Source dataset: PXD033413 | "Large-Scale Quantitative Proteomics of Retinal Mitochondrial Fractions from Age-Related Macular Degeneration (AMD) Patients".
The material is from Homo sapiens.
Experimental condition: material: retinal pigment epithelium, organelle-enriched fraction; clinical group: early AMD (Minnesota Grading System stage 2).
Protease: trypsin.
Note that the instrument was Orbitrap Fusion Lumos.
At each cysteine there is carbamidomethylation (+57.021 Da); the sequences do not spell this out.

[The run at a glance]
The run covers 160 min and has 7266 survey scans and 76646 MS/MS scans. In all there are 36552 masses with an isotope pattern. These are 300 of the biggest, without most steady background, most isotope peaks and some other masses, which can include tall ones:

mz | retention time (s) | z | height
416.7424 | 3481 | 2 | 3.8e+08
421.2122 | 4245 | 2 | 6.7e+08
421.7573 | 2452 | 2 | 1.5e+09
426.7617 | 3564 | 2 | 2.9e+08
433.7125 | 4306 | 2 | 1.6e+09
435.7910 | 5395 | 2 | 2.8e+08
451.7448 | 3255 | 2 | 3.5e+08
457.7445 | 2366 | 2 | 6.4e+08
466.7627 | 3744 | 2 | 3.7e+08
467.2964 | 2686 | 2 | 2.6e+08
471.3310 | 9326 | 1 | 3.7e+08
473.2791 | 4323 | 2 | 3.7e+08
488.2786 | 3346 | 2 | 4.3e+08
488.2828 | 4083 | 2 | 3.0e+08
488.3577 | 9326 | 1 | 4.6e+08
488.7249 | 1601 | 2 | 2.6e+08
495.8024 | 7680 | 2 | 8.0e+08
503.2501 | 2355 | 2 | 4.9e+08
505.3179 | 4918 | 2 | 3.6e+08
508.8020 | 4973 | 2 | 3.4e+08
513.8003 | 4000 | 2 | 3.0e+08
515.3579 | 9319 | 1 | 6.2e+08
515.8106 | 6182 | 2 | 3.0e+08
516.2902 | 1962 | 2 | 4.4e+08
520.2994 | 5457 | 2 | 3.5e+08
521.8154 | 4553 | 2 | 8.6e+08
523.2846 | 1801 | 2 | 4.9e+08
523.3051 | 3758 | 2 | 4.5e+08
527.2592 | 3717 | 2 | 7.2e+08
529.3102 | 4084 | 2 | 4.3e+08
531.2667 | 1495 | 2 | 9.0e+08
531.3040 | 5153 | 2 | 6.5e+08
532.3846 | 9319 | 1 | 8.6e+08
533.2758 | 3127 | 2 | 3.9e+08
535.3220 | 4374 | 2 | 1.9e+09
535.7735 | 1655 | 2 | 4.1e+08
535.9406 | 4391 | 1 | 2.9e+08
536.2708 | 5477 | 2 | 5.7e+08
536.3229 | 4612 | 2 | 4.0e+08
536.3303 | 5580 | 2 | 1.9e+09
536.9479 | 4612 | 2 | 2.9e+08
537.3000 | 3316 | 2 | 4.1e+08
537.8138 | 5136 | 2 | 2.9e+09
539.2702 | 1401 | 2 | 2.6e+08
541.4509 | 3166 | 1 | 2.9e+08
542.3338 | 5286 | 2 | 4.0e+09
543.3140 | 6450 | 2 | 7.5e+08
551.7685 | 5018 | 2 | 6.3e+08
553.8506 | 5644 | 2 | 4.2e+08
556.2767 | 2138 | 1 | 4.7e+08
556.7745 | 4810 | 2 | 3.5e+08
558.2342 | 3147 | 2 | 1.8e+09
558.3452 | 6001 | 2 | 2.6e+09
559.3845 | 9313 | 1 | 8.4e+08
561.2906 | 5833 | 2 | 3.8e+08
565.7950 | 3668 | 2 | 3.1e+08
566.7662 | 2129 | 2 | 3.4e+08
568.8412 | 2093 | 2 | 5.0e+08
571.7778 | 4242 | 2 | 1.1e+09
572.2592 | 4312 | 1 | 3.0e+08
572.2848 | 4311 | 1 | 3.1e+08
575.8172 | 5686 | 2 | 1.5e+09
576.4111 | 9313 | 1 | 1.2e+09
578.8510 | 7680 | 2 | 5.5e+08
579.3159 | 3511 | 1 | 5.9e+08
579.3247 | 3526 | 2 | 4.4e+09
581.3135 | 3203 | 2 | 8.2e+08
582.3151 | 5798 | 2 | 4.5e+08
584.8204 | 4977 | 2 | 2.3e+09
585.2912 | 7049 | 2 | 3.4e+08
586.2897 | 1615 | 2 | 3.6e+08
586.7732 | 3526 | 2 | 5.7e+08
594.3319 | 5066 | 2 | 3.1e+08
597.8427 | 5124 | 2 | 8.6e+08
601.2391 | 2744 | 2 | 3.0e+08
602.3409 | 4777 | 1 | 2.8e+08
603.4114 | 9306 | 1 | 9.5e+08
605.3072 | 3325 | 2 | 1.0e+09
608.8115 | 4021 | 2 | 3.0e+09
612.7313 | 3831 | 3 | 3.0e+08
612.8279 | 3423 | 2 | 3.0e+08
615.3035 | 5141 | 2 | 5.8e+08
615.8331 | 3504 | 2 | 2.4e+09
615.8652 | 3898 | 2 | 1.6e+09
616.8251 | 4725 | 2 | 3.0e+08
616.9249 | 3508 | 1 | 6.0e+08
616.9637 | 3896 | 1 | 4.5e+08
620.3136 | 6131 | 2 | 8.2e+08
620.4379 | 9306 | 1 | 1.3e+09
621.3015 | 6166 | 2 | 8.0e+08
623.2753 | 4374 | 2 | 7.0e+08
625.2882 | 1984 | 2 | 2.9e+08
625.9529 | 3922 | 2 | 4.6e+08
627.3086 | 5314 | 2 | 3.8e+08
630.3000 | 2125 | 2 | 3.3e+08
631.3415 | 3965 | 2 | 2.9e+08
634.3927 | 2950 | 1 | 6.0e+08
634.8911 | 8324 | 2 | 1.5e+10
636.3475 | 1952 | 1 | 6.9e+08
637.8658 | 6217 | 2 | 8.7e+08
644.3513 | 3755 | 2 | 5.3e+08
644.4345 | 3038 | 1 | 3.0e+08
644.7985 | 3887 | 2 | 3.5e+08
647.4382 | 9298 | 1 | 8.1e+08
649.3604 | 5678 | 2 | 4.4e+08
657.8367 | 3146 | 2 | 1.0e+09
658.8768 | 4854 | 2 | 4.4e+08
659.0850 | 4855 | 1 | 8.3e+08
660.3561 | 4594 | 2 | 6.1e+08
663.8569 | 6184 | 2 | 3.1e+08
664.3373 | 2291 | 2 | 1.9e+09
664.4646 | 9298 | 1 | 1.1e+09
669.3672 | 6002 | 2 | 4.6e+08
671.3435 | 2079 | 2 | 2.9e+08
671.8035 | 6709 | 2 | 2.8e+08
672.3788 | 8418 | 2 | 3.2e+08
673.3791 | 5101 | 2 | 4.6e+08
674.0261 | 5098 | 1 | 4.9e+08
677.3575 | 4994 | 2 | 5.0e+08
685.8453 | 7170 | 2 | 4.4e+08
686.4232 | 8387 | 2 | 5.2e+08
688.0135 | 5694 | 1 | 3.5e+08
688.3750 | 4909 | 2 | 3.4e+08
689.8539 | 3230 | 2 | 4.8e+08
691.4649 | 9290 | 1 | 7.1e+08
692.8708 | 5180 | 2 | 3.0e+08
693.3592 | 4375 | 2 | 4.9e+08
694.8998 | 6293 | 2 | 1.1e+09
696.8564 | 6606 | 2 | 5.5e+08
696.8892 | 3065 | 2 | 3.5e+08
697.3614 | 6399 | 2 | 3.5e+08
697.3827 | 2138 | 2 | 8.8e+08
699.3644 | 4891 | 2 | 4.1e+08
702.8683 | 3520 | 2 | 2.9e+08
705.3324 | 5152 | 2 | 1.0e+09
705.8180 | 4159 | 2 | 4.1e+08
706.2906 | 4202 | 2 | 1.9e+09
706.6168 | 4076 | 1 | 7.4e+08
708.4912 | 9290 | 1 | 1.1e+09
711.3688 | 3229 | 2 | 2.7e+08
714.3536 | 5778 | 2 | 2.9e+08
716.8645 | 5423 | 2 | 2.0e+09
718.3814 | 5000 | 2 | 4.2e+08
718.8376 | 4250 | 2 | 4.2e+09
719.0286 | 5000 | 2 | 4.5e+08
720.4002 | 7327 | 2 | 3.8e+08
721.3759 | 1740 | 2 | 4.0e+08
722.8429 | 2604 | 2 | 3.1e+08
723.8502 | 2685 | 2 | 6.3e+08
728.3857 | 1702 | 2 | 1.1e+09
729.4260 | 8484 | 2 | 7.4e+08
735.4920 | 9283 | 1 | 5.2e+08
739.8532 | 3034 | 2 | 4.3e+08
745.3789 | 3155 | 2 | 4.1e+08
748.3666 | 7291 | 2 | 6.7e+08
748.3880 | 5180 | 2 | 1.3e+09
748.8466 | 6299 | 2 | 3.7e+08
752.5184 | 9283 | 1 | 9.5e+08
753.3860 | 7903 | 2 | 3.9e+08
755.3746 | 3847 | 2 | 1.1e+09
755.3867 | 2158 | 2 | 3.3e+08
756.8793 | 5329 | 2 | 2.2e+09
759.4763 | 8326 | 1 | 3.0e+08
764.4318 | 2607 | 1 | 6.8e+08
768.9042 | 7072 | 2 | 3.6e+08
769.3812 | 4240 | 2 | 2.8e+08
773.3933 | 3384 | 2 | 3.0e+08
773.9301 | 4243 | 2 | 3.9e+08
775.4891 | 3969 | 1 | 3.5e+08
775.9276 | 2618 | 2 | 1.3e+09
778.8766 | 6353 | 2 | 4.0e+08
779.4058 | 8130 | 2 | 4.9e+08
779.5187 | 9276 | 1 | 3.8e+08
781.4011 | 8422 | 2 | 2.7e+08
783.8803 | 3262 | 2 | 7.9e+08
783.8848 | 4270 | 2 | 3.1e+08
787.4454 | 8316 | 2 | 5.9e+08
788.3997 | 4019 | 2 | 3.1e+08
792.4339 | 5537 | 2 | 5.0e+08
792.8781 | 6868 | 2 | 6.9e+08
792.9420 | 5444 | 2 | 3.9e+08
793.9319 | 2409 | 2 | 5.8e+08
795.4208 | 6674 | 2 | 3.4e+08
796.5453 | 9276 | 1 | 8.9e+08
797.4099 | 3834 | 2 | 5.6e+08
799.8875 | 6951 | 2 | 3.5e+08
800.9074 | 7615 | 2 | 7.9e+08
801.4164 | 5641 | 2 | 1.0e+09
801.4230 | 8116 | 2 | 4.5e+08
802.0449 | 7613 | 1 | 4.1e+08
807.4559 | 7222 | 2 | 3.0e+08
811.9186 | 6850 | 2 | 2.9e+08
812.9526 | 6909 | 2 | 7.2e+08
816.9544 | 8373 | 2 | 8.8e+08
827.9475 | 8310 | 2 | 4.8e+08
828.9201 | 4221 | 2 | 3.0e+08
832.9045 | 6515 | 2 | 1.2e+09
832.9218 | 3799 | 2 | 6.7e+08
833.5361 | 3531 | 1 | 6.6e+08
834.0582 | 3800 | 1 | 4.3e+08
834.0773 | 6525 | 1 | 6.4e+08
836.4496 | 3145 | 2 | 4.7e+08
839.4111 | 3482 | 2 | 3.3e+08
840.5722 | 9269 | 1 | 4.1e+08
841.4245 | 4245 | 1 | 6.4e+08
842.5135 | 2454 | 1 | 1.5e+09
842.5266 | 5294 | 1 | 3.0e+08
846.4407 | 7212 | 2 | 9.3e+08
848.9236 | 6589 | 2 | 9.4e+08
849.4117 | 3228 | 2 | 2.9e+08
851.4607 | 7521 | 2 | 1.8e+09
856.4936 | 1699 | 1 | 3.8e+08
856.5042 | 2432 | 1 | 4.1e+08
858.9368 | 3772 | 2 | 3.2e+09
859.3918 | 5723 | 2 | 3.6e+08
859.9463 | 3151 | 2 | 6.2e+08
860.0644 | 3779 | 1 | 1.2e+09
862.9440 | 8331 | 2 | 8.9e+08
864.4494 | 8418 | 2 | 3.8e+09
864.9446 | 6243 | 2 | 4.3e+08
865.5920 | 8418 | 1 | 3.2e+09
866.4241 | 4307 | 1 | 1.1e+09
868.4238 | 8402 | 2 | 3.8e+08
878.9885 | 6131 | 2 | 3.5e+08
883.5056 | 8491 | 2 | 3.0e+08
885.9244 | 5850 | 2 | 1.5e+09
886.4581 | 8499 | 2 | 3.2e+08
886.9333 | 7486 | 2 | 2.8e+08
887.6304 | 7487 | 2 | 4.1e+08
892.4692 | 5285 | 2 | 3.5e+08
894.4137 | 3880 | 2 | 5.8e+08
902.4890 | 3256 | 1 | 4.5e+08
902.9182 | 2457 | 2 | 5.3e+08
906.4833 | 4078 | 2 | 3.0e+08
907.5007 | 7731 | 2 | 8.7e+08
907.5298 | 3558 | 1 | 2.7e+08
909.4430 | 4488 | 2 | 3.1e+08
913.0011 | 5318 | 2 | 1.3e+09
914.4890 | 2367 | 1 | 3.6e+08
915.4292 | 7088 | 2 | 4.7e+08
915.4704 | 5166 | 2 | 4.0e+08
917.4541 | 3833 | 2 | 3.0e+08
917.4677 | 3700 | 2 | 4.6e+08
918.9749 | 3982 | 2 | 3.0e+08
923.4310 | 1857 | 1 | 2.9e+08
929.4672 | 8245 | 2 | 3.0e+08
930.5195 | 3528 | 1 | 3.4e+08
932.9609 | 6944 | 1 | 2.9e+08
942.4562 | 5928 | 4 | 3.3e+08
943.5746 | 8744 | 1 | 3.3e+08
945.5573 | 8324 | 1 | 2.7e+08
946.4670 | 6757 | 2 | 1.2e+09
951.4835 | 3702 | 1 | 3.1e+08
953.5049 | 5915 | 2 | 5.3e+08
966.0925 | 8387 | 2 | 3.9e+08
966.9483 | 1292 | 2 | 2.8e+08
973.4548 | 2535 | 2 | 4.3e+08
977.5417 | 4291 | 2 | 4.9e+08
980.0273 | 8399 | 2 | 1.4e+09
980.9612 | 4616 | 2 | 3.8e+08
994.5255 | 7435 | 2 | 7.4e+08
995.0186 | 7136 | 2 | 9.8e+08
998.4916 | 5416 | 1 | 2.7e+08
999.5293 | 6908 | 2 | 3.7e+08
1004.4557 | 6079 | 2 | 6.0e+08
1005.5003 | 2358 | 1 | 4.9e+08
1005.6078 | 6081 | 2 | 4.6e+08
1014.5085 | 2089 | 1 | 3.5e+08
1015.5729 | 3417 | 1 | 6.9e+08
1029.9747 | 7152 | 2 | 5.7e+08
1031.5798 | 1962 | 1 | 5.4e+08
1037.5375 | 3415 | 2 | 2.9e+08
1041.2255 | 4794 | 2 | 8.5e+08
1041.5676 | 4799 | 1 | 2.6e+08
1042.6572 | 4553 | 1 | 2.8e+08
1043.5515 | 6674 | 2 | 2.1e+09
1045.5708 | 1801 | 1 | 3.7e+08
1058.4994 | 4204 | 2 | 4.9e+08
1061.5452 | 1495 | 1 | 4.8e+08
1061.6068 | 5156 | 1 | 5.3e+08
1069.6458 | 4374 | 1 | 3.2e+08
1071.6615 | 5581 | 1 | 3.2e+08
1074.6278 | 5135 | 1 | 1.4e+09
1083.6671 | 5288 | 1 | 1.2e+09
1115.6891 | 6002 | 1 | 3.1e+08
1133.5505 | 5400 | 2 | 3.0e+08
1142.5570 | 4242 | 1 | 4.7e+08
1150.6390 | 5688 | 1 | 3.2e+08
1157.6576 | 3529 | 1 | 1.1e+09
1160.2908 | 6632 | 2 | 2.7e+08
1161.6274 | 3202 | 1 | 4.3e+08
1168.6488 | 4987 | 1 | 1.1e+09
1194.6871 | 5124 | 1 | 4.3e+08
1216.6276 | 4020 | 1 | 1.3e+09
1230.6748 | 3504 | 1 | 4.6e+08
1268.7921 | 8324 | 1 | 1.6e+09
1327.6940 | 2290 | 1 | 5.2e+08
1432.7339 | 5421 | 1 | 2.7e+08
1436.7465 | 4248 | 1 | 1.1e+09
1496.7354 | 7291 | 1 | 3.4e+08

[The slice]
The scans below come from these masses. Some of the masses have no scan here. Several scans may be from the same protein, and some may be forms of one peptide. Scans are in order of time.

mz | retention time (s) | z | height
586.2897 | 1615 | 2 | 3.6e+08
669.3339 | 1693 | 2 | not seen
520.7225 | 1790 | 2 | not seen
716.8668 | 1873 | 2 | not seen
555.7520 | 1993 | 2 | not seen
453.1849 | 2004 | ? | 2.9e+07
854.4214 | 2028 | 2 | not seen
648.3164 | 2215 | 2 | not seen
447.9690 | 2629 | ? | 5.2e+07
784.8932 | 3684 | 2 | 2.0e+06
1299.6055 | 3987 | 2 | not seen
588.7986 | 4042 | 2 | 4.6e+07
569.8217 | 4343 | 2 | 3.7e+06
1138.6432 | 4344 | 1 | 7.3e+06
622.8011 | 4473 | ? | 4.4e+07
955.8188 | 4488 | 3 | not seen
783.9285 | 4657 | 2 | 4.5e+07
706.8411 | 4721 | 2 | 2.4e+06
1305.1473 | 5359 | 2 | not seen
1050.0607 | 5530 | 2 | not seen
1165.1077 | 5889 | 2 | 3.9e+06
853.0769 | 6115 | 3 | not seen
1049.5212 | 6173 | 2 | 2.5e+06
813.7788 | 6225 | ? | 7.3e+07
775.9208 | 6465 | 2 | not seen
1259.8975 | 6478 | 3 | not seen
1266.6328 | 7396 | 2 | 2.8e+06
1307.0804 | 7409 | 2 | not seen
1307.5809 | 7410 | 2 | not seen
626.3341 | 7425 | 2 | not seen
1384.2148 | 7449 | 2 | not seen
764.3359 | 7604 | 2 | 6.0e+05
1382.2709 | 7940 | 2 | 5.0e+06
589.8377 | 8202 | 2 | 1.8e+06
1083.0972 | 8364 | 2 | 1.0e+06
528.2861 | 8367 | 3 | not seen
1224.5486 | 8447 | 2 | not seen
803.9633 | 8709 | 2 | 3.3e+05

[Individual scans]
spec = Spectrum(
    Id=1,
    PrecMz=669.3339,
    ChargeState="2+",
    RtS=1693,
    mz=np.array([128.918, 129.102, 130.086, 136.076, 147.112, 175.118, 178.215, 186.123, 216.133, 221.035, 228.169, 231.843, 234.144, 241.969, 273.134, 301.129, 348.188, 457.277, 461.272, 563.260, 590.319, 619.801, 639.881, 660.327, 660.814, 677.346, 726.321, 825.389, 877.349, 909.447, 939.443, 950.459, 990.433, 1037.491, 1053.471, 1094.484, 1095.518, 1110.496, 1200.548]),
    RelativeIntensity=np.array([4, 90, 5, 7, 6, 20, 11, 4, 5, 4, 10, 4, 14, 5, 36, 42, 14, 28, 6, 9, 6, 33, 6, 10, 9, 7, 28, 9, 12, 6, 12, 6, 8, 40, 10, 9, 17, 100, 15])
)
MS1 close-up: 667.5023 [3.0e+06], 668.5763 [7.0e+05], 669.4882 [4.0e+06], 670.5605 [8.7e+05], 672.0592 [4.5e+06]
Peak annotations: 1110.496 y9, 619.801 y10^2+, 726.321 y5, 175.118 y1, 939.443 y7, 660.327 p-H2O^2+, 228.169 b2, 1053.471 y8, 660.814 p-NH3^2+, 563.260 y4, 825.389 y6, 136.076 imm Y
ID: VKGNNVYCLDR (high)
Protein: Coatomer subunit alpha (COPA, P53621)

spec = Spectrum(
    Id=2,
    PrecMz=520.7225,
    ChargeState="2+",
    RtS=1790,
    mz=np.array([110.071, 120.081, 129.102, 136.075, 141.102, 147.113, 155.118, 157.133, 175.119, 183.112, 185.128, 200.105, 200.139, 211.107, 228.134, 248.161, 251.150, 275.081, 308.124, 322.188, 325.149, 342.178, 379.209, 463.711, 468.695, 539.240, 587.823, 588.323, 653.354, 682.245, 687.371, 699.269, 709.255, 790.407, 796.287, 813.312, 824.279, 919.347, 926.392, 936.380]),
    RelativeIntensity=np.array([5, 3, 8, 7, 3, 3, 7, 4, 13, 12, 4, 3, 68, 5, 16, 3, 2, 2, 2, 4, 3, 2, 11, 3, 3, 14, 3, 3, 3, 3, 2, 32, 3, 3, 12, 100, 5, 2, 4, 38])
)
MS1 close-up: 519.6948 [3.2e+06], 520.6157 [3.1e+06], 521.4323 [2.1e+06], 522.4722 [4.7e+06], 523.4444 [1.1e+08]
Peak annotations: 813.312 y6, 200.139 a2, 699.269 y5, 228.134 b2, 539.240 y4, 175.119 y1, 796.287 y6-NH3, 379.209 y3, 211.107 b2-NH3, 322.188 y2, 926.392 y7, 325.149 b3-NH3, 120.081 imm F, 682.245 y5-NH3, 275.081 int NC, 342.178 b3
ID: NLNCCGFR (high)
Protein: Tetraspanin-13 (TSPAN13, O95857)

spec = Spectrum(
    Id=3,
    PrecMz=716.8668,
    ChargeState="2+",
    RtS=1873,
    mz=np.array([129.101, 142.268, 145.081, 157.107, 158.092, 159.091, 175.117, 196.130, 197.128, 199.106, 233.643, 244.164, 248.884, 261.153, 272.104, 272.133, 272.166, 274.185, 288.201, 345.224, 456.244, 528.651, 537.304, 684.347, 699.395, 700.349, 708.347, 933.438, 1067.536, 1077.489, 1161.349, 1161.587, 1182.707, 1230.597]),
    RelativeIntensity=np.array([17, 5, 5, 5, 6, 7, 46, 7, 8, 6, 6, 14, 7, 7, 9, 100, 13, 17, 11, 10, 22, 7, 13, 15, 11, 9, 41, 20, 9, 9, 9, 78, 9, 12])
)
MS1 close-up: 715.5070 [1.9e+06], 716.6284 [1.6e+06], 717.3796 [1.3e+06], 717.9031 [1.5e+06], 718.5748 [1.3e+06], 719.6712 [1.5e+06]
Peak annotations: 272.133 b2, 1161.587 y10, 175.117 y1, 708.347 p-NH3^2+, 1067.536 b9-NH3, 158.092 y1-NH3, 157.107 y1-H2O
ID: RDPFRDSPLSSR (low)
Protein: Heat shock protein beta-8 (HSPB8, Q9UJY1), if the peptide is right

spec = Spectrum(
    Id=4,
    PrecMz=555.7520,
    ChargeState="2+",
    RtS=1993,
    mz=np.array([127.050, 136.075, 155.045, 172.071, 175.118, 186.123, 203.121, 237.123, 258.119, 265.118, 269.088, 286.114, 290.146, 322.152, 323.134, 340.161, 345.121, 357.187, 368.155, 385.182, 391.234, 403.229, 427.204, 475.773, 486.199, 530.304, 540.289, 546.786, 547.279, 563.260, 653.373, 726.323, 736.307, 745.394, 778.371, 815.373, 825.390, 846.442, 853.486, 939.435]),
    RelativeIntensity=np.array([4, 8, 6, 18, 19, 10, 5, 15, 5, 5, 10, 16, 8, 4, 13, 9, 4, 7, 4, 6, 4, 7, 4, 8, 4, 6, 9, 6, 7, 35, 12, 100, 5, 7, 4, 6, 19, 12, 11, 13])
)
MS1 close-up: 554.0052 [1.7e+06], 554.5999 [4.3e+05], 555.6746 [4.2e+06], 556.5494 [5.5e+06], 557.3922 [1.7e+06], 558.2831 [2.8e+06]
Compared with scan 1, this peptide measures about 227.16 Da lighter. The peaks in common include that scan's y1, y4, y5, y6 and y7.
Peak annotations: 726.323 y5, 563.260 y4, 825.390 y6, 175.118 y1, 172.071 b2, 286.114 b3, 939.435 y7, 269.088 b3-NH3, 290.146 y2, 136.075 imm Y, 357.187 a4, 403.229 y3, 385.182 b4, 155.045 b2-NH3, 258.119 a3, 368.155 b4-NH3
ID: GNNVYCLDR (high)
Protein: Coatomer subunit alpha (COPA, P53621)
Further peaks fit a co-eluting peptide: CPSIILHDR/2 at m/z 555.79, with 345.121 b3, 427.204 y3, 540.289 y4, 653.373 y5, 853.486 y7

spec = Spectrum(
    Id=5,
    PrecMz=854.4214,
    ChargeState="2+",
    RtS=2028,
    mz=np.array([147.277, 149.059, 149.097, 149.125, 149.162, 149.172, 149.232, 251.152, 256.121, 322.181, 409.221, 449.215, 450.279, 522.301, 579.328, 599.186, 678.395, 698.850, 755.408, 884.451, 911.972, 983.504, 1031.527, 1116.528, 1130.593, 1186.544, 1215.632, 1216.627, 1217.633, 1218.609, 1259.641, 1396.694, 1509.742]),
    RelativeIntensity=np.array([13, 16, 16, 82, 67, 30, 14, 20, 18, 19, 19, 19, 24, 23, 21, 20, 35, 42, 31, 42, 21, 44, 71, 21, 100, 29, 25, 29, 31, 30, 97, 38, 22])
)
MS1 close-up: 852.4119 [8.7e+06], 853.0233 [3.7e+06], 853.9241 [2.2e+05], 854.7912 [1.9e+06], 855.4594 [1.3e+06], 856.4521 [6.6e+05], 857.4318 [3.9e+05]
Peak annotations: 1259.641 b12, 884.451 y8, 1186.544 y11, 522.301 b5, 449.215 y4, 409.221 b4
ID: SALHLACAGQHLACAK (fairly high)
Protein: Ankyrin repeat domain-containing protein 16 (ANKRD16, Q6P6B7)
Further peaks fit a co-eluting peptide: KAIHEVFEVGVTSHR/2 at m/z 854.96, with 579.328 b5, 678.395 b6, 1031.527 y9, 1130.593 y10, 1396.694 y12

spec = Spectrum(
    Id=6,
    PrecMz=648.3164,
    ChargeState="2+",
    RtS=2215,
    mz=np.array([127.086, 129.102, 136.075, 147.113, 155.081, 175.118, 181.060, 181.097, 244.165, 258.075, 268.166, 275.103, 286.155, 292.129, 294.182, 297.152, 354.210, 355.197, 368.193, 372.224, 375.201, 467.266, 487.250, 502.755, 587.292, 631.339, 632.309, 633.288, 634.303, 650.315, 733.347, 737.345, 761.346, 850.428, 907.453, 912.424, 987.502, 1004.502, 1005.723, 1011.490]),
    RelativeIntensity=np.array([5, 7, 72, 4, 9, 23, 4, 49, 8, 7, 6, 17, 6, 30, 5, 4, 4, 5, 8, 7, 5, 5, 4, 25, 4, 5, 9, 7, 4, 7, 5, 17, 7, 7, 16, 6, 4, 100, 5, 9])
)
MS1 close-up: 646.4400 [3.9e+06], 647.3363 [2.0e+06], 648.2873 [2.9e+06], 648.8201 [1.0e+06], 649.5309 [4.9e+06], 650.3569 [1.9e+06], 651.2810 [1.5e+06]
Peak annotations: 1004.502 y9, 136.075 imm Y, 292.129 b2, 502.755 y9^2+, 275.103 b2-NH3, 737.345 y6, 907.453 y8, 155.081 int PG, 632.309 y5-H2O, 244.165 y2, 650.315 y5, 850.428 y7, 129.102 y1-H2O, 633.288 y5-NH3, 372.224 y3, 268.166 int PGL, 355.197 y3-NH3, 127.086 int PG-CO, 147.113 y1, 354.210 y3-H2O, 487.250 y4
ID: YQPGLSYDQPK (high)
Protein: Cationic amino acid transporter 2 (SLC7A2, P52569)

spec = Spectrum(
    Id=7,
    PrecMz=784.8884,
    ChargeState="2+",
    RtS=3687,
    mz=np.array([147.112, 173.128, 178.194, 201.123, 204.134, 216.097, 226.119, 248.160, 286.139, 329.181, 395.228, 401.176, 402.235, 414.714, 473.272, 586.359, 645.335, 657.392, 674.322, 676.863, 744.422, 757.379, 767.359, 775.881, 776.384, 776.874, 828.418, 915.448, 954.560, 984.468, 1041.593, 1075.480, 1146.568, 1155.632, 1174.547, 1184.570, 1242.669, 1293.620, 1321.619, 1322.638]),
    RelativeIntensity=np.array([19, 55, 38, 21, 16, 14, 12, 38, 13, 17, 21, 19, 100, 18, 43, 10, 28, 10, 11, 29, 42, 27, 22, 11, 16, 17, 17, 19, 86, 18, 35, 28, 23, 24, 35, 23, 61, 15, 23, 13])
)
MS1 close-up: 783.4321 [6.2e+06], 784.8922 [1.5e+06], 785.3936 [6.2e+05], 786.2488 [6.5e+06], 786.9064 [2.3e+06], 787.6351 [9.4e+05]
Peak annotations: 248.160 y2, 1174.547 b11, 1075.480 b10, 757.379 b7, 1321.619 b12, 395.228 y3, 147.112 y1, 915.448 b9, 401.176 b3, 414.714 b8^2+, 329.181 int SGIA, 828.418 b8, 776.384 p-H2O^2+ M+1, 1293.620 a12, 775.881 p-H2O^2+
ID: REDVSGIASCVFTK (high)
Protein: LLGL scribble cell polarity complex component 2 (LLGL2, Q6P1M3)

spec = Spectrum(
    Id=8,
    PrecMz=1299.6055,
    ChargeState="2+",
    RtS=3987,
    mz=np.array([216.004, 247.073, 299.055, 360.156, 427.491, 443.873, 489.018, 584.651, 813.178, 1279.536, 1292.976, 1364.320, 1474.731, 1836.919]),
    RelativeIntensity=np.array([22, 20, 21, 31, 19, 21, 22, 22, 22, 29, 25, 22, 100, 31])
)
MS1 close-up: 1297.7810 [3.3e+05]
Peak annotations: 1474.731 y13, 360.156 b3, 247.073 b2
ID: DMLYSAQDQAPSVEVTDEDTVKR at M+1 (low)
Protein: Solute carrier family 53 member 1 (XPR1, Q9UBH6), if the peptide is right

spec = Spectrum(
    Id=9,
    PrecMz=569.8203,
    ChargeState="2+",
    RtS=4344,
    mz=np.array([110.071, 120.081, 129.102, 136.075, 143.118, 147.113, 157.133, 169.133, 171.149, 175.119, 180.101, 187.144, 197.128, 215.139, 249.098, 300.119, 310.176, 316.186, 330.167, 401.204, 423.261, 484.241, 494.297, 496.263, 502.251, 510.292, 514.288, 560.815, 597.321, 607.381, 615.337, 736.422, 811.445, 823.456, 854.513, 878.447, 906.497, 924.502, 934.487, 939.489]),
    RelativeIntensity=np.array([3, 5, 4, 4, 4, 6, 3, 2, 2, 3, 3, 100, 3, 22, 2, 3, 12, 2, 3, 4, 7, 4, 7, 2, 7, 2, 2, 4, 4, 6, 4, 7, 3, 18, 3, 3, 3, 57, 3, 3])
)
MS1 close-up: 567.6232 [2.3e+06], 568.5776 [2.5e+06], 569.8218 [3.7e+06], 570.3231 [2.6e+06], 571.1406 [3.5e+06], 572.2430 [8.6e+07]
Peak annotations: 187.144 a2, 924.502 y8, 215.139 b2, 823.456 y7, 310.176 y2, 423.261 y3, 494.297 y4, 736.422 y6, 607.381 y5, 147.113 y1, 560.815 p-H2O^2+, 129.102 y1-H2O, 136.075 imm Y, 401.204 int SELA, 330.167 int SEL, 197.128 b2-H2O, 906.497 y8-H2O, 510.292 y9-H2O^2+, 316.186 b3
ID: TLTSELALYK (high)
Protein: Centrosomal protein CCDC61 (CCDC61, Q9Y6R9)

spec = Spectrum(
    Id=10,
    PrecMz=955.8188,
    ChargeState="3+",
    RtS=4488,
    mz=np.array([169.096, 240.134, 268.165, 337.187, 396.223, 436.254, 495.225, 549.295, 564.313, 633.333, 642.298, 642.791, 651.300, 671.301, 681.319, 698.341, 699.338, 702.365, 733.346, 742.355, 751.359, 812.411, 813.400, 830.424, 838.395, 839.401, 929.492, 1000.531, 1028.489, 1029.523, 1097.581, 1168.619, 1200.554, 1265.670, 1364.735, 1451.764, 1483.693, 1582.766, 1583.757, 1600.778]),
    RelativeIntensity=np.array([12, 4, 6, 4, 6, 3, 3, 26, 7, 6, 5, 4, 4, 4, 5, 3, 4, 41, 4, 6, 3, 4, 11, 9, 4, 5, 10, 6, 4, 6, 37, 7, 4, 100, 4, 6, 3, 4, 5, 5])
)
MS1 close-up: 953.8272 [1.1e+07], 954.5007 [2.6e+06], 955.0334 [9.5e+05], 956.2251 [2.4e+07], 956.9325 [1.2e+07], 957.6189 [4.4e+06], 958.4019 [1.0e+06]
Peak annotations: 1265.670 y12, 702.365 y6, 1097.581 y10, 549.295 y10^2+, 169.096 int PA, 813.400 y7-NH3, 929.492 y8, 830.424 y7, 1168.619 y11, 564.313 int PAPAVQ, 268.165 int VPA, 396.223 int PAVQ, 1451.764 y14, 742.355 b16-H2O^2+, 1000.531 y9, 633.333 y12^2+, 1600.778 b17, 681.319 b7-NH3, 1583.757 b17-NH3, 642.298 b14-H2O^2+, 337.187 int PAPA, 1200.554 b13, 812.411 y7-H2O, 642.791 b14-NH3^2+, 651.300 b14^2+, 1582.766 b17-H2O, 1364.735 y13, 240.134 b2-NH3, 698.341 b7, 436.254 int PAPAV, 751.359 b16^2+, 1483.693 b16-H2O
ID: QKGDTPASATAGDTLSVPAPAVQPEESLK (fairly high)
Protein: a variant or close relative of MICOS complex subunit MIC60 (IMMT, Q16891)

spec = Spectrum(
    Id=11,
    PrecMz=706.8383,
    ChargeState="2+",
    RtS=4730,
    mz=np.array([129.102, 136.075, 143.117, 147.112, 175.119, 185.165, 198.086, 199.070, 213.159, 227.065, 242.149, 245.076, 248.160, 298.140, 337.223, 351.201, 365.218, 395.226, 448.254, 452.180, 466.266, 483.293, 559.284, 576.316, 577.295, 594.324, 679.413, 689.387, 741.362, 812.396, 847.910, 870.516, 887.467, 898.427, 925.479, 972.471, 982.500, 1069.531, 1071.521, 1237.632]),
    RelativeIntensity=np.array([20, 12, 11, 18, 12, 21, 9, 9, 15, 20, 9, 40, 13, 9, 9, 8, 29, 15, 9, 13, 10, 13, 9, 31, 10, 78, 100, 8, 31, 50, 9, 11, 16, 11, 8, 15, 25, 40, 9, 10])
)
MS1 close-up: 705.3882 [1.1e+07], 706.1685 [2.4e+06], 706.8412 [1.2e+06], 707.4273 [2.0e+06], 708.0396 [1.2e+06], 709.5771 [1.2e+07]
Compared with scan 7, this peptide measures about 156.10 Da lighter. Recurring here: scan 7's y1, y2 and y3. Moved by the same mass: that scan's b3 to 245.076 (b2 here).
Peak annotations: 812.396 y7, 245.076 b2, 1069.531 y10, 741.362 y6, 982.500 y9, 227.065 b2-H2O, 129.102 y1-H2O, 147.112 y1, 395.226 y3, 248.160 y2, 242.149 int GIA, 925.479 y8
ID: EDVSGIASCVFTK (high)
Protein: LLGL scribble cell polarity complex component 2 (LLGL2, Q6P1M3)

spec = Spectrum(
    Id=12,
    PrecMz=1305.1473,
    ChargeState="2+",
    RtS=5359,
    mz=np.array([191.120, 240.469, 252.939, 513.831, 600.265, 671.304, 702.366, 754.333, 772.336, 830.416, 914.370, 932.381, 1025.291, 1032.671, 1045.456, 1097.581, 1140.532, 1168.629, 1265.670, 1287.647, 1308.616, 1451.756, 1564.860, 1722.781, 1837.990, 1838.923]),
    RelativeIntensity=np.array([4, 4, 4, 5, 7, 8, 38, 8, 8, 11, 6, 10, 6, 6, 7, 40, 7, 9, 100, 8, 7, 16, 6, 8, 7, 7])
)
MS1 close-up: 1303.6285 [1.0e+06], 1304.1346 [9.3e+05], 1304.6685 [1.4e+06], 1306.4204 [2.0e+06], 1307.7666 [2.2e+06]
Against scan 10, this peptide measures about 256.15 Da lighter. Recurring here: that scan's y6, y7, y10, y11, y12 and y14.
Peak annotations: 1265.670 y12, 1097.581 y10, 702.366 y6, 1451.756 y14, 830.416 y7, 1168.629 y11, 772.336 b9, 754.333 b9-H2O, 1045.456 b12, 600.265 b7, 1837.990 y18, 1140.532 b13-H2O, 1564.860 y15
ID: GDTPASATAGDTLSVPAPAVQPEESLK (fairly high)
Protein: a variant or close relative of MICOS complex subunit MIC60 (IMMT, Q16891)

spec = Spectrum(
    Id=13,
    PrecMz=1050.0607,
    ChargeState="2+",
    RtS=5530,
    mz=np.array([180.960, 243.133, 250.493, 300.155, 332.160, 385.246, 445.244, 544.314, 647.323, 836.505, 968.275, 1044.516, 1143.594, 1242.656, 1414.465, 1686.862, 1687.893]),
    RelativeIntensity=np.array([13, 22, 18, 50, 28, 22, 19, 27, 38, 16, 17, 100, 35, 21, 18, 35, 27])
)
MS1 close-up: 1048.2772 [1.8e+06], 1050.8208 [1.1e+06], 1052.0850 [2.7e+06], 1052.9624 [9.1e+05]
Peak annotations: 1044.516 y9, 300.155 b3, 647.323 y5, 1143.594 y10, 1686.862 y15, 332.160 int PAY, 544.314 int PAYIV, 243.133 b2, 1242.656 y11, 445.244 int IPAY
ID: LEGIPAYIVVPQTAPDCKK (fairly high)
Protein: Serine racemase (SRR, Q9GZT4)

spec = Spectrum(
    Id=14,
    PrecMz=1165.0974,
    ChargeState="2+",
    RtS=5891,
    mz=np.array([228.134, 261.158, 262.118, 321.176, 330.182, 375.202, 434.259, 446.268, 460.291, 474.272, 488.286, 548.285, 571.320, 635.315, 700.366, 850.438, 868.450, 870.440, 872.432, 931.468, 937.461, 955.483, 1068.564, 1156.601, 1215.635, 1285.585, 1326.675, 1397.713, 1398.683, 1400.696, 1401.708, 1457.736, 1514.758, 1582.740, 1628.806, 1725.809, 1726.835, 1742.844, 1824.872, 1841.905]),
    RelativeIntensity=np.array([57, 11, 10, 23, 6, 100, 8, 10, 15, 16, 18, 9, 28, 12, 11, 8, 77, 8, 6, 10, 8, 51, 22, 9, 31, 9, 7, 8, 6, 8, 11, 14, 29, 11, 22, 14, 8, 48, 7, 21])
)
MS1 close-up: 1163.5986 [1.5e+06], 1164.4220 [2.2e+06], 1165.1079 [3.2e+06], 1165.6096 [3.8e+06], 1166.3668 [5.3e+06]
Peak annotations: 375.202 b3, 868.450 y8, 228.134 b2, 955.483 y9, 1742.844 y17, 1215.635 y11, 1514.758 y15, 571.320 y5, 321.176 y3, 1068.564 y10, 1628.806 y16, 1841.905 y18, 488.286 b4, 474.272 int NFLV, 460.291 a4, 1457.736 y14, 1725.809 y17-NH3, 635.315 int PAEHIS, 700.366 y6, 261.158 int FL, 262.118 int NF, 548.285 int PAEHI, 434.259 y4, 850.438 y8-H2O, 1824.872 y18-NH3, 1326.675 y12-NH3
ID: INFLVNNGGGQFLSPAEHISSK (high)
Protein: Peroxisomal trans-2-enoyl-CoA reductase (PECR, Q9BY49)

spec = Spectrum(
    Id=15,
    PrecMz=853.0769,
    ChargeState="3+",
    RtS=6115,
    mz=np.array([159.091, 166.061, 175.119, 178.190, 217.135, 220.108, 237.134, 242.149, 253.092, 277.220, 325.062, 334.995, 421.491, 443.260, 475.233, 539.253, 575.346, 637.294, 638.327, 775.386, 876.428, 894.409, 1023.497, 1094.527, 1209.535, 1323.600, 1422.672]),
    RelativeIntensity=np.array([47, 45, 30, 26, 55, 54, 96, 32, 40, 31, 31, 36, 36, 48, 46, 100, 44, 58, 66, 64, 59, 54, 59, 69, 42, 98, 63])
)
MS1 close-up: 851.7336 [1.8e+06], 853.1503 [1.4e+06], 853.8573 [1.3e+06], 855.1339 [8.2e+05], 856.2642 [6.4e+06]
Peak annotations: 539.253 y5, 1323.600 y12, 237.134 b2, 1094.527 y10, 638.327 y6, 775.386 y7, 1422.672 y13, 876.428 y8, 1023.497 y9, 637.294 b6, 894.409 b8, 159.091 imm W, 253.092 int HD, 242.149 int LQ, 175.119 y1
ID: VHDEGVWALQVNDAFTHVYSGGR (high)
Protein: WD repeat-containing protein 48 (WDR48, Q8TAF3)

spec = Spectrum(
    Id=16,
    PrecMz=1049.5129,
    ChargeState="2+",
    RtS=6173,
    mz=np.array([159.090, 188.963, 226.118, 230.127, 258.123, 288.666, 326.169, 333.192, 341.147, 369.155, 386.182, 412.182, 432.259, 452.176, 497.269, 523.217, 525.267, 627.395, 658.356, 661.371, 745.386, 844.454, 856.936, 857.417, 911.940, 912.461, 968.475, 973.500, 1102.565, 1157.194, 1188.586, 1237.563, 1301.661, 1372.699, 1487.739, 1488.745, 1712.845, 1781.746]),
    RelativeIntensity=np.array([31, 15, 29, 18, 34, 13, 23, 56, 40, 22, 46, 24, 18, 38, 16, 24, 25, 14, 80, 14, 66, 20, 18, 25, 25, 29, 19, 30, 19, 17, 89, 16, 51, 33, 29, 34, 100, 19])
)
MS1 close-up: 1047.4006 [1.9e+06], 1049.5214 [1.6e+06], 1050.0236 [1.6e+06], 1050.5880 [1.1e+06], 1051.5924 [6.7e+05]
Peak annotations: 1712.845 y15, 1188.586 y10, 658.356 y5, 745.386 y6, 333.192 y2, 1301.661 y11, 386.182 b3, 341.147 int PQD, 258.123 b2, 1488.745 y13 M+1, 1372.699 y12, 159.090 imm W, 973.500 y8, 1487.739 y13, 226.118 int QP, 525.267 int PQDAL, 911.940 y16-H2O^2+, 412.182 int PQDA, 326.169 int PEV, 369.155 b3-NH3, 844.454 y7, 432.259 y3, 230.127 a2, 856.936 y15^2+
ID: WAQPQDALSQEVSPEVWK (high)
Protein: Acylglycerol kinase, mitochondrial (AGK, Q53H12)

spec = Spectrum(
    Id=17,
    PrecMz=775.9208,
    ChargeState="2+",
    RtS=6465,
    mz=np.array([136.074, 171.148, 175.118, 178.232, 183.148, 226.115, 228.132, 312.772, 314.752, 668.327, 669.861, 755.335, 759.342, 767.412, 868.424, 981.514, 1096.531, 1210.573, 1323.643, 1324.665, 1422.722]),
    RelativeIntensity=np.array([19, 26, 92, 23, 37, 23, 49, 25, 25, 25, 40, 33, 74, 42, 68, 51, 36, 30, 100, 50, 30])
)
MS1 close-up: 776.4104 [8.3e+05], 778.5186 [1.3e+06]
Peak annotations: 1323.643 y11, 175.118 y1, 868.424 y7, 981.514 y8, 228.132 int LN, 1096.531 y9, 755.335 y6, 1210.573 y10, 1422.722 y12
ID: KVLNDIISTMFNR (high)
Protein: a variant or close relative of Protein OSCP1 (OSCP1, Q8WVF1)

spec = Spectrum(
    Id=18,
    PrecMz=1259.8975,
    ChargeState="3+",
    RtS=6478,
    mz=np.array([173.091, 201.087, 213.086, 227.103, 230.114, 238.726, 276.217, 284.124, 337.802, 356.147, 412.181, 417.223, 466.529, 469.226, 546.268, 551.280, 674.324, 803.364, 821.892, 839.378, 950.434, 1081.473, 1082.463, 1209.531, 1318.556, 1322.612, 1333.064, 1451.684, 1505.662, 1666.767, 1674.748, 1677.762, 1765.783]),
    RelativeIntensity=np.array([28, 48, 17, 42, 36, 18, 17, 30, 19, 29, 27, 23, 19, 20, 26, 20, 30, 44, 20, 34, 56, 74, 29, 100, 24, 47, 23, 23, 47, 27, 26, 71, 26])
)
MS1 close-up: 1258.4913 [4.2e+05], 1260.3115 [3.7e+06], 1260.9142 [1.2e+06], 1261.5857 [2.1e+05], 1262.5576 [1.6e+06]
Peak annotations: 1209.531 y9, 1081.473 y8, 1677.762 y13, 950.434 y7, 201.087 b2, 1322.612 y10, 803.364 y6, 227.103 int PE, 230.114 int TQ, 839.378 y13^2+, 284.124 b3-H2O, 674.324 y5, 356.147 int PEE, 173.091 a2, 412.181 b4-H2O, 546.268 y4, 1674.748 y29^2+, 417.223 y3, 469.226 int PEEI
ID: AETQPELGTWGDGKGEDELSPEEIQMFEQENQR (fairly high)
Protein: Syntaxin-18 (STX18, Q9P2W9)

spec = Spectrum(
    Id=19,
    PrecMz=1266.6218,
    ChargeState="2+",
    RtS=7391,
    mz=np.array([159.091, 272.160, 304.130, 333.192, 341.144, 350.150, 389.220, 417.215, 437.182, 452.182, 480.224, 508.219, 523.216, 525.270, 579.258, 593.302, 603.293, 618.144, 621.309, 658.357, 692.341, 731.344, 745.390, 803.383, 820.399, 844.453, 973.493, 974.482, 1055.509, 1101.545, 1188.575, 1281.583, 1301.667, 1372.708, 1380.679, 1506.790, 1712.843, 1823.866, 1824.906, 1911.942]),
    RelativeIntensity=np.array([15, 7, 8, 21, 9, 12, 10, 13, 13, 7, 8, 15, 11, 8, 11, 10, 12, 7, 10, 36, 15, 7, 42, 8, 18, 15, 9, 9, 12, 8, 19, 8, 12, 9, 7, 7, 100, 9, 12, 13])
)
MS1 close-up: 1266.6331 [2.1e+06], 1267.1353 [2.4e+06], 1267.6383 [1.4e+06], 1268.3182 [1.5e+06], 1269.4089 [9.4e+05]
Relative to scan 16, this peptide measures about 434.22 Da heavier. The peaks in common include that scan's y5, y6, y7, y8, y10, y11, y12 and y15. Shifted by that mass: scan 16's b2 to 692.341 (b6 here), b3 to 820.399 (b7 here).
Peak annotations: 1712.843 y15, 745.390 y6, 658.357 y5, 333.192 y2, 1188.575 y10, 820.399 b7, 159.091 imm W, 844.453 y7, 692.341 b6, 508.219 int ASYW, 437.182 int SYW, 1911.942 y17, 417.215 b4-H2O, 1301.667 y11, 603.293 b5-H2O, 350.150 int YW, 621.309 b5, 973.493 y8, 1372.708 y12, 1823.866 y16-NH3, 341.144 int PQD, 1101.545 y9, 803.383 b7-NH3, 525.270 int PQDAL, 272.160 b3
ID: LASYWAQPQDALSQEVSPEVWK (high)
Protein: Acylglycerol kinase, mitochondrial (AGK, Q53H12)

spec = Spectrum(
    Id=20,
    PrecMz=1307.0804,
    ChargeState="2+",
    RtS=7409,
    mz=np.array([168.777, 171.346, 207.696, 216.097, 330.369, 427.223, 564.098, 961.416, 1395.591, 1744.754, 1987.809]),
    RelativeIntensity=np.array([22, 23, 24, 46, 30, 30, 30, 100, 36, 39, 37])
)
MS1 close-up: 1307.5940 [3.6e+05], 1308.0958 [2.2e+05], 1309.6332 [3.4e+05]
Peak annotations: 961.416 y7, 216.097 b2, 1987.809 y16, 1395.591 y11
ID: SQVPTIDQDYASAFEPMNEWER (low)
Protein: Baculoviral IAP repeat-containing protein 1 (NAIP, Q13075), if the peptide is right

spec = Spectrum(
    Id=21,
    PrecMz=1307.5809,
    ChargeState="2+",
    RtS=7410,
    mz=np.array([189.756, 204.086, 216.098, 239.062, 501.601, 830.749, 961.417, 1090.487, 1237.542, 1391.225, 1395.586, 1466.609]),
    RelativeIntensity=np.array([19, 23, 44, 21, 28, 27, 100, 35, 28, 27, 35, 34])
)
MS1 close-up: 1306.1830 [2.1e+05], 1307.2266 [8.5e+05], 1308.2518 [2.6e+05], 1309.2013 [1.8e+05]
Peak annotations: 961.417 y7, 216.098 b2, 1395.586 y11, 1466.609 y12, 1237.542 y9
ID: SQVPTIDQDYASAFEPMNEWER at M+1 (low)
Protein: Baculoviral IAP repeat-containing protein 1 (NAIP, Q13075), if the peptide is right

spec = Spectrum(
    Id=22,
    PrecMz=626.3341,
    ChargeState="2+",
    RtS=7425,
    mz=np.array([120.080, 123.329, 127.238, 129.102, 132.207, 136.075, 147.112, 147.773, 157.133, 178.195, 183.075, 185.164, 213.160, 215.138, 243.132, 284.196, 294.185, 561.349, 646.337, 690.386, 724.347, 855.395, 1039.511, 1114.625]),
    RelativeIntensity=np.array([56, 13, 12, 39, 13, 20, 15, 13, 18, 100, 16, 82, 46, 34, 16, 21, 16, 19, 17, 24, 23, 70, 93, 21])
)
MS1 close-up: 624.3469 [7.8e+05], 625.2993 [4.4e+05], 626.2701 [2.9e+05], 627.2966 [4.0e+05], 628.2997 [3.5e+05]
Peak annotations: 1039.511 y9, 185.164 a2, 855.395 y7, 120.080 imm F, 213.160 b2, 129.102 y1-H2O, 724.347 y6, 284.196 b3, 147.112 y1
ID: LVAIMDSLFDK (high)
Protein: Vacuolar protein sorting-associated protein 54 (VPS54, Q9P1Q0)

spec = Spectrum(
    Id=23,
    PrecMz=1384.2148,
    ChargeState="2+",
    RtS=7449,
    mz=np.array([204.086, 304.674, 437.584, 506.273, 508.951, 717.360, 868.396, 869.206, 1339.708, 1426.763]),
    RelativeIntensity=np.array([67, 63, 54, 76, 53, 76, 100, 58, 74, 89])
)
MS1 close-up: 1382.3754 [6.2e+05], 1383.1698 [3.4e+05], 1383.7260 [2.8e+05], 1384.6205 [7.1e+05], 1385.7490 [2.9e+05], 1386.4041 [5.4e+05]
Peak annotations: 1426.763 y14, 506.273 y4, 717.360 b7, 1339.708 y13
ID: SPGSIFQPQLADVSPGLPAAQAQPSFR at M+1 (low)
Protein: Cullin-7 (CUL7, Q14999), if the peptide is right

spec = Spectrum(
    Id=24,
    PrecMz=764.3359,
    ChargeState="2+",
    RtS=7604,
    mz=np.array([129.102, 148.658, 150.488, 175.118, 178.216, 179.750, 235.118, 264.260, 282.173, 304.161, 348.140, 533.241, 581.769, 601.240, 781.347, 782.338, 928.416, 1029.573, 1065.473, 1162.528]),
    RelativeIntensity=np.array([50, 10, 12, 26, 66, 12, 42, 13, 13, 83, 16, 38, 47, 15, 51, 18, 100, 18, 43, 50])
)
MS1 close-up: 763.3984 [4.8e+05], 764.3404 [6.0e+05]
Peak annotations: 928.416 y7, 304.161 y2, 781.347 y6, 1162.528 y9, 581.769 y9^2+, 1065.473 y8, 235.118 int PH, 533.241 y8^2+, 175.118 y1, 348.140 b3-H2O
ID: MSFPHFYQADER (high)
Protein: Lysosome membrane protein 2 (SCARB2, Q14108)

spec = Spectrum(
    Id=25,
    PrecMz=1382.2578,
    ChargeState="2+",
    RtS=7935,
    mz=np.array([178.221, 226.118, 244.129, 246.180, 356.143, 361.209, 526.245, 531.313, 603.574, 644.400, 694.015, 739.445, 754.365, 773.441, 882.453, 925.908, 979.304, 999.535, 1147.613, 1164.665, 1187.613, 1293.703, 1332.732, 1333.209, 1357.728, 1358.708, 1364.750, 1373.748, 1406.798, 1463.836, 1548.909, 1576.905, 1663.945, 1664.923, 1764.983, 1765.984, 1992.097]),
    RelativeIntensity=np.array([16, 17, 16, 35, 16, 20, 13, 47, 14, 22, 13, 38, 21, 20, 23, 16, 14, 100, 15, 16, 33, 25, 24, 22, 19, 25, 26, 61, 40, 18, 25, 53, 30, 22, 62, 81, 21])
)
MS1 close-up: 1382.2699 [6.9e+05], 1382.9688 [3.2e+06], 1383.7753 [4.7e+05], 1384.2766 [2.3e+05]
Peak annotations: 999.535 y9, 1765.984 b16 M+1, 1764.983 b16, 1373.748 p-NH3^2+, 1576.905 b14, 531.313 y5, 1406.798 b12, 739.445 b6, 246.180 y2, 1187.613 y11, 1663.945 b15, 1293.703 b11, 1548.909 a14, 1332.732 y24^2+, 644.400 y6, 773.441 y7, 361.209 y3, 1357.728 y13, 1463.836 b13, 356.143 int PEE, 1164.665 b10, 244.129 int DK, 1147.613 y21^2+
ID: VIQELRPTLNELGISTPEELGLDKV (high)
Protein: Cytochrome c oxidase subunit 5A, mitochondrial (COX5A, P20674)

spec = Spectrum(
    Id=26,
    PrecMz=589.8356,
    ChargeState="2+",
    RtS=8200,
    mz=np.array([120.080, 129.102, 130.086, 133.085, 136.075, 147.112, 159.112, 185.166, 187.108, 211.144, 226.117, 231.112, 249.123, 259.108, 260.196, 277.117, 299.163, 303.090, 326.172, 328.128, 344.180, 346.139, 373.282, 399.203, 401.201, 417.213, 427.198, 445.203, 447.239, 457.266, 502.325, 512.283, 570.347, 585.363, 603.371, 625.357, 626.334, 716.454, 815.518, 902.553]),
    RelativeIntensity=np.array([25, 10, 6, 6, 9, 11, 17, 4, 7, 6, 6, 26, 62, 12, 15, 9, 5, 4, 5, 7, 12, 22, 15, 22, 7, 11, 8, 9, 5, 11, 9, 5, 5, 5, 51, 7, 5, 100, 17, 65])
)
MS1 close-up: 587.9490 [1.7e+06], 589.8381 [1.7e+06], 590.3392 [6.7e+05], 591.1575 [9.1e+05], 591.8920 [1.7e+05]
Peak annotations: 716.454 y6, 902.553 y8, 249.123 a2, 603.371 y5, 120.080 imm F, 346.139 b3-H2O, 815.518 y7, 159.112 int SV-CO, 373.282 y3, 260.196 y2, 259.108 b2-H2O, 344.180 int LTE, 457.266 int LTEL, 147.112 y1, 129.102 y1-H2O, 277.117 b2, 445.203 b4-H2O, 502.325 y4, 187.108 int SV, 130.086 y1-NH3, 326.172 int LTE-H2O, 585.363 y5-H2O
ID: EFSVLTELLK (high)
Protein: Zinc finger ZZ-type and EF-hand domain-containing protein 1 (ZZEF1, O43149)

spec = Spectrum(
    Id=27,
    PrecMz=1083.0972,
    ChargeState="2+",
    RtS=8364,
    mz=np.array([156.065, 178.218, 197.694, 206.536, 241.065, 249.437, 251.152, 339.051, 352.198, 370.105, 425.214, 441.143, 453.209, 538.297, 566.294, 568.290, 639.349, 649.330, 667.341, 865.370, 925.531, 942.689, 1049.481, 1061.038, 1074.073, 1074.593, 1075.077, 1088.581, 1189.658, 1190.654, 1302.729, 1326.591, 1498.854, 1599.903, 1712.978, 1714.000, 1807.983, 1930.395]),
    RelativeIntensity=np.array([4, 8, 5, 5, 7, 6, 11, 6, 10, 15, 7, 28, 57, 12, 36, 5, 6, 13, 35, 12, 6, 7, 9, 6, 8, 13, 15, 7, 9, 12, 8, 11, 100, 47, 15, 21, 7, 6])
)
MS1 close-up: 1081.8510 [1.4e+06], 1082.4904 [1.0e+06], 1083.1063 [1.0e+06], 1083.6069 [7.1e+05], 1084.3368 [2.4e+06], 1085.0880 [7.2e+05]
Peak annotations: 1498.854 y14, 453.209 b4, 1599.903 y15, 566.294 b5, 667.341 b6, 1712.978 y16, 1074.593 p-NH3^2+, 649.330 b6-H2O, 1190.654 y11 M+1, 538.297 a5, 251.152 int IH, 352.198 int HLT, 1189.658 y11, 1302.729 y12, 425.214 a4, 925.531 y17^2+, 639.349 a6
ID: DSIHLTPVLTSSILNQLTGR (fairly high)
Protein: Serine racemase (SRR, Q9GZT4)

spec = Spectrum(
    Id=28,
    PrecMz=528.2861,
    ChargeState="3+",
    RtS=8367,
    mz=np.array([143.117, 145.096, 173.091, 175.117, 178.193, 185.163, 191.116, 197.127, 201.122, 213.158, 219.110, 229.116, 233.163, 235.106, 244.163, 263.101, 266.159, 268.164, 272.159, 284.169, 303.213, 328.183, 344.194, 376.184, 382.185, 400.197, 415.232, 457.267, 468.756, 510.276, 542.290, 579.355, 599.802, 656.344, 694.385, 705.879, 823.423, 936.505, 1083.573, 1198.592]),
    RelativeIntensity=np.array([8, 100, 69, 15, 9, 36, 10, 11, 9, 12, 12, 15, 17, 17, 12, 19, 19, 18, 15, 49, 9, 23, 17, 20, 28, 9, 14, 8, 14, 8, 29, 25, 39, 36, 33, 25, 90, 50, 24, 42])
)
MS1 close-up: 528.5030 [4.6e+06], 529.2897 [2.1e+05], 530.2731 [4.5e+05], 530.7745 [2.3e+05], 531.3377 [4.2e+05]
Peak annotations: 145.096 a2, 823.423 y6, 173.091 b2, 936.505 y7, 1198.592 y9, 599.802 y9^2+, 656.344 y10^2+, 185.163 int VL-CO, 694.385 y5, 542.290 y8^2+, 579.355 y4, 705.879 y11^2+, 1083.573 y8, 328.183 int VLD, 376.184 int LDF, 263.101 int DF, 235.106 int DF-CO, 272.159 b3, 175.117 y1, 229.116 int LD, 468.756 y7^2+, 244.163 a3, 213.158 int VL, 303.213 y2, 201.122 int LD-CO
ID: TAVLDFIEDYLKR (high)
Protein: Syntaxin-18 (STX18, Q9P2W9)

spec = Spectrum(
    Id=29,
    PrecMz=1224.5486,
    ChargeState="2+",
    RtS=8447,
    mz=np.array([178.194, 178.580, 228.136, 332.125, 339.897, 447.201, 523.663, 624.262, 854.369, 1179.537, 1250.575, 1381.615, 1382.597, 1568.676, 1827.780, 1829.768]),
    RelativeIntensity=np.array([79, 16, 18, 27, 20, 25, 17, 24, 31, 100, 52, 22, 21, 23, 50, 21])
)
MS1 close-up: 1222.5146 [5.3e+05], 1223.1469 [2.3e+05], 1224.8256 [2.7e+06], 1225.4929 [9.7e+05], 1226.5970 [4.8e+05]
Peak annotations: 1179.537 y10, 1250.575 y11, 1827.780 y15, 854.369 y7, 332.125 b3-H2O, 447.201 y4-NH3, 624.262 y5, 1381.615 y12
ID: DSFIGTPYWMAPEVVMCETSK (fairly high)
Protein: STE20-like serine/threonine-protein kinase (SLK, Q9H2G2)

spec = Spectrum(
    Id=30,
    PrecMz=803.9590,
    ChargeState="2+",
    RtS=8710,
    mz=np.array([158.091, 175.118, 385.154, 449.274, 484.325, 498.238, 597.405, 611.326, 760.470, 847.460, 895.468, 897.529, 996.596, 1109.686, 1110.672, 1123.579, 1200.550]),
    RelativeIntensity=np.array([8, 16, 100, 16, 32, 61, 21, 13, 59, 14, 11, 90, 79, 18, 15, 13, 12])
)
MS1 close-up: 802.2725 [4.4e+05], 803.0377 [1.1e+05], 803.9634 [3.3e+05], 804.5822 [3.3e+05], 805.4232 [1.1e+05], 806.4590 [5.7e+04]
Peak annotations: 385.154 b3, 897.529 y7, 996.596 y8, 498.238 b4, 760.470 y6, 484.325 y4, 597.405 y5, 1109.686 y9, 449.274 y7^2+, 175.118 y1, 847.460 b7, 1123.579 b9, 611.326 b5, 158.091 y1-NH3
ID: CLQ[Ammonia-loss]LIVHYIPVIR (medium)
Protein: Vacuolar protein sorting-associated protein 54 (VPS54, Q9P1Q0), if the peptide is right

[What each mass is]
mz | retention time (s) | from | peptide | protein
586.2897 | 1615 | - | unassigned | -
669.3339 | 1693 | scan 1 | VKGNNVYCLDR | COPA
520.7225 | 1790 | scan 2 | NLNCCGFR | TSPAN13
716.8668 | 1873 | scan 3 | RDPFRDSPLSSR (uncertain) | HSPB8, if the peptide is right
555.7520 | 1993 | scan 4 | GNNVYCLDR | COPA
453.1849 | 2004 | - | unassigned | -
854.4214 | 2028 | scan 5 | SALHLACAGQHLACAK | ANKRD16
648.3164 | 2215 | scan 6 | YQPGLSYDQPK | SLC7A2
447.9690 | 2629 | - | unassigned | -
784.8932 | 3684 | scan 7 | REDVSGIASCVFTK | LLGL2
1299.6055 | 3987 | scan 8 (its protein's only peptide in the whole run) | DMLYSAQDQAPSVEVTDEDTVKR at M+1 (uncertain) | XPR1, if the peptide is right (rests on one peptide)
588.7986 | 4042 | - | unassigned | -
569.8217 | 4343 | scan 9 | TLTSELALYK | CCDC61
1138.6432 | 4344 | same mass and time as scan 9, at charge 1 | TLTSELALYK | CCDC61
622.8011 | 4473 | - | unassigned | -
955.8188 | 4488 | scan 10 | QKGDTPASATAGDTLSVPAPAVQPEESLK | a variant or close relative of IMMT
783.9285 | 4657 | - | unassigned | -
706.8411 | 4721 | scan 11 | EDVSGIASCVFTK | LLGL2
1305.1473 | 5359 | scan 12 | GDTPASATAGDTLSVPAPAVQPEESLK | a variant or close relative of IMMT
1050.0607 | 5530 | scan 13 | LEGIPAYIVVPQTAPDCKK | SRR
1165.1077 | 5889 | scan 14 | INFLVNNGGGQFLSPAEHISSK | PECR
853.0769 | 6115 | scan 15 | VHDEGVWALQVNDAFTHVYSGGR | WDR48
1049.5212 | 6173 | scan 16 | WAQPQDALSQEVSPEVWK | AGK
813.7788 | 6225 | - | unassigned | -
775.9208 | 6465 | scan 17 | KVLNDIISTMFNR | a variant or close relative of OSCP1
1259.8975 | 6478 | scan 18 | AETQPELGTWGDGKGEDELSPEEIQMFEQENQR | STX18
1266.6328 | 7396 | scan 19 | LASYWAQPQDALSQEVSPEVWK | AGK
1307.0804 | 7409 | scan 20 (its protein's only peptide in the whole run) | SQVPTIDQDYASAFEPMNEWER (uncertain) | NAIP, if the peptide is right (rests on one peptide)
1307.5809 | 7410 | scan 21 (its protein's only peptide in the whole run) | SQVPTIDQDYASAFEPMNEWER at M+1 (uncertain) | NAIP, if the peptide is right (rests on one peptide)
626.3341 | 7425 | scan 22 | LVAIMDSLFDK | VPS54
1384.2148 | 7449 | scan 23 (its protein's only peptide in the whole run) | SPGSIFQPQLADVSPGLPAAQAQPSFR at M+1 (uncertain) | CUL7, if the peptide is right (rests on one peptide)
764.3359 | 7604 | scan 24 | MSFPHFYQADER | SCARB2
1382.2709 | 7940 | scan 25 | VIQELRPTLNELGISTPEELGLDKV | COX5A
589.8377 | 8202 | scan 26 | EFSVLTELLK | ZZEF1
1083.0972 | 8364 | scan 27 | DSIHLTPVLTSSILNQLTGR | SRR
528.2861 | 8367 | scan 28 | TAVLDFIEDYLKR | STX18
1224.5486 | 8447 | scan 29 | DSFIGTPYWMAPEVVMCETSK | SLK
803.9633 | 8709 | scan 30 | CLQ[Ammonia-loss]LIVHYIPVIR (uncertain) | VPS54, if the peptide is right

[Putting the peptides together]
- Scans 1 and 4: 2 peptides of Coatomer subunit alpha (COPA, P53621). These scans cover residues 573-583 of its 1224 residues.
- Scans 7 and 11: 2 peptides of LLGL scribble cell polarity complex component 2 (LLGL2, Q6P1M3). These scans cover residues 892-905 of its 1020 residues.
- Scans 10 and 12: 2 peptides of MICOS complex subunit MIC60 (IMMT, Q16891) or of its close relatives.
- Scans 13 and 27: 2 peptides of Serine racemase (SRR, Q9GZT4). These scans cover residues 21-40 and 97-115 of its 340 residues.
- Scans 16 and 19: 2 peptides of Acylglycerol kinase, mitochondrial (AGK, Q53H12). These scans cover residues 283-304 of its 422 residues.
- Scans 18 and 28: 2 peptides of Syntaxin-18 (STX18, Q9P2W9). These scans cover residues 132-144 and 209-241 of its 335 residues.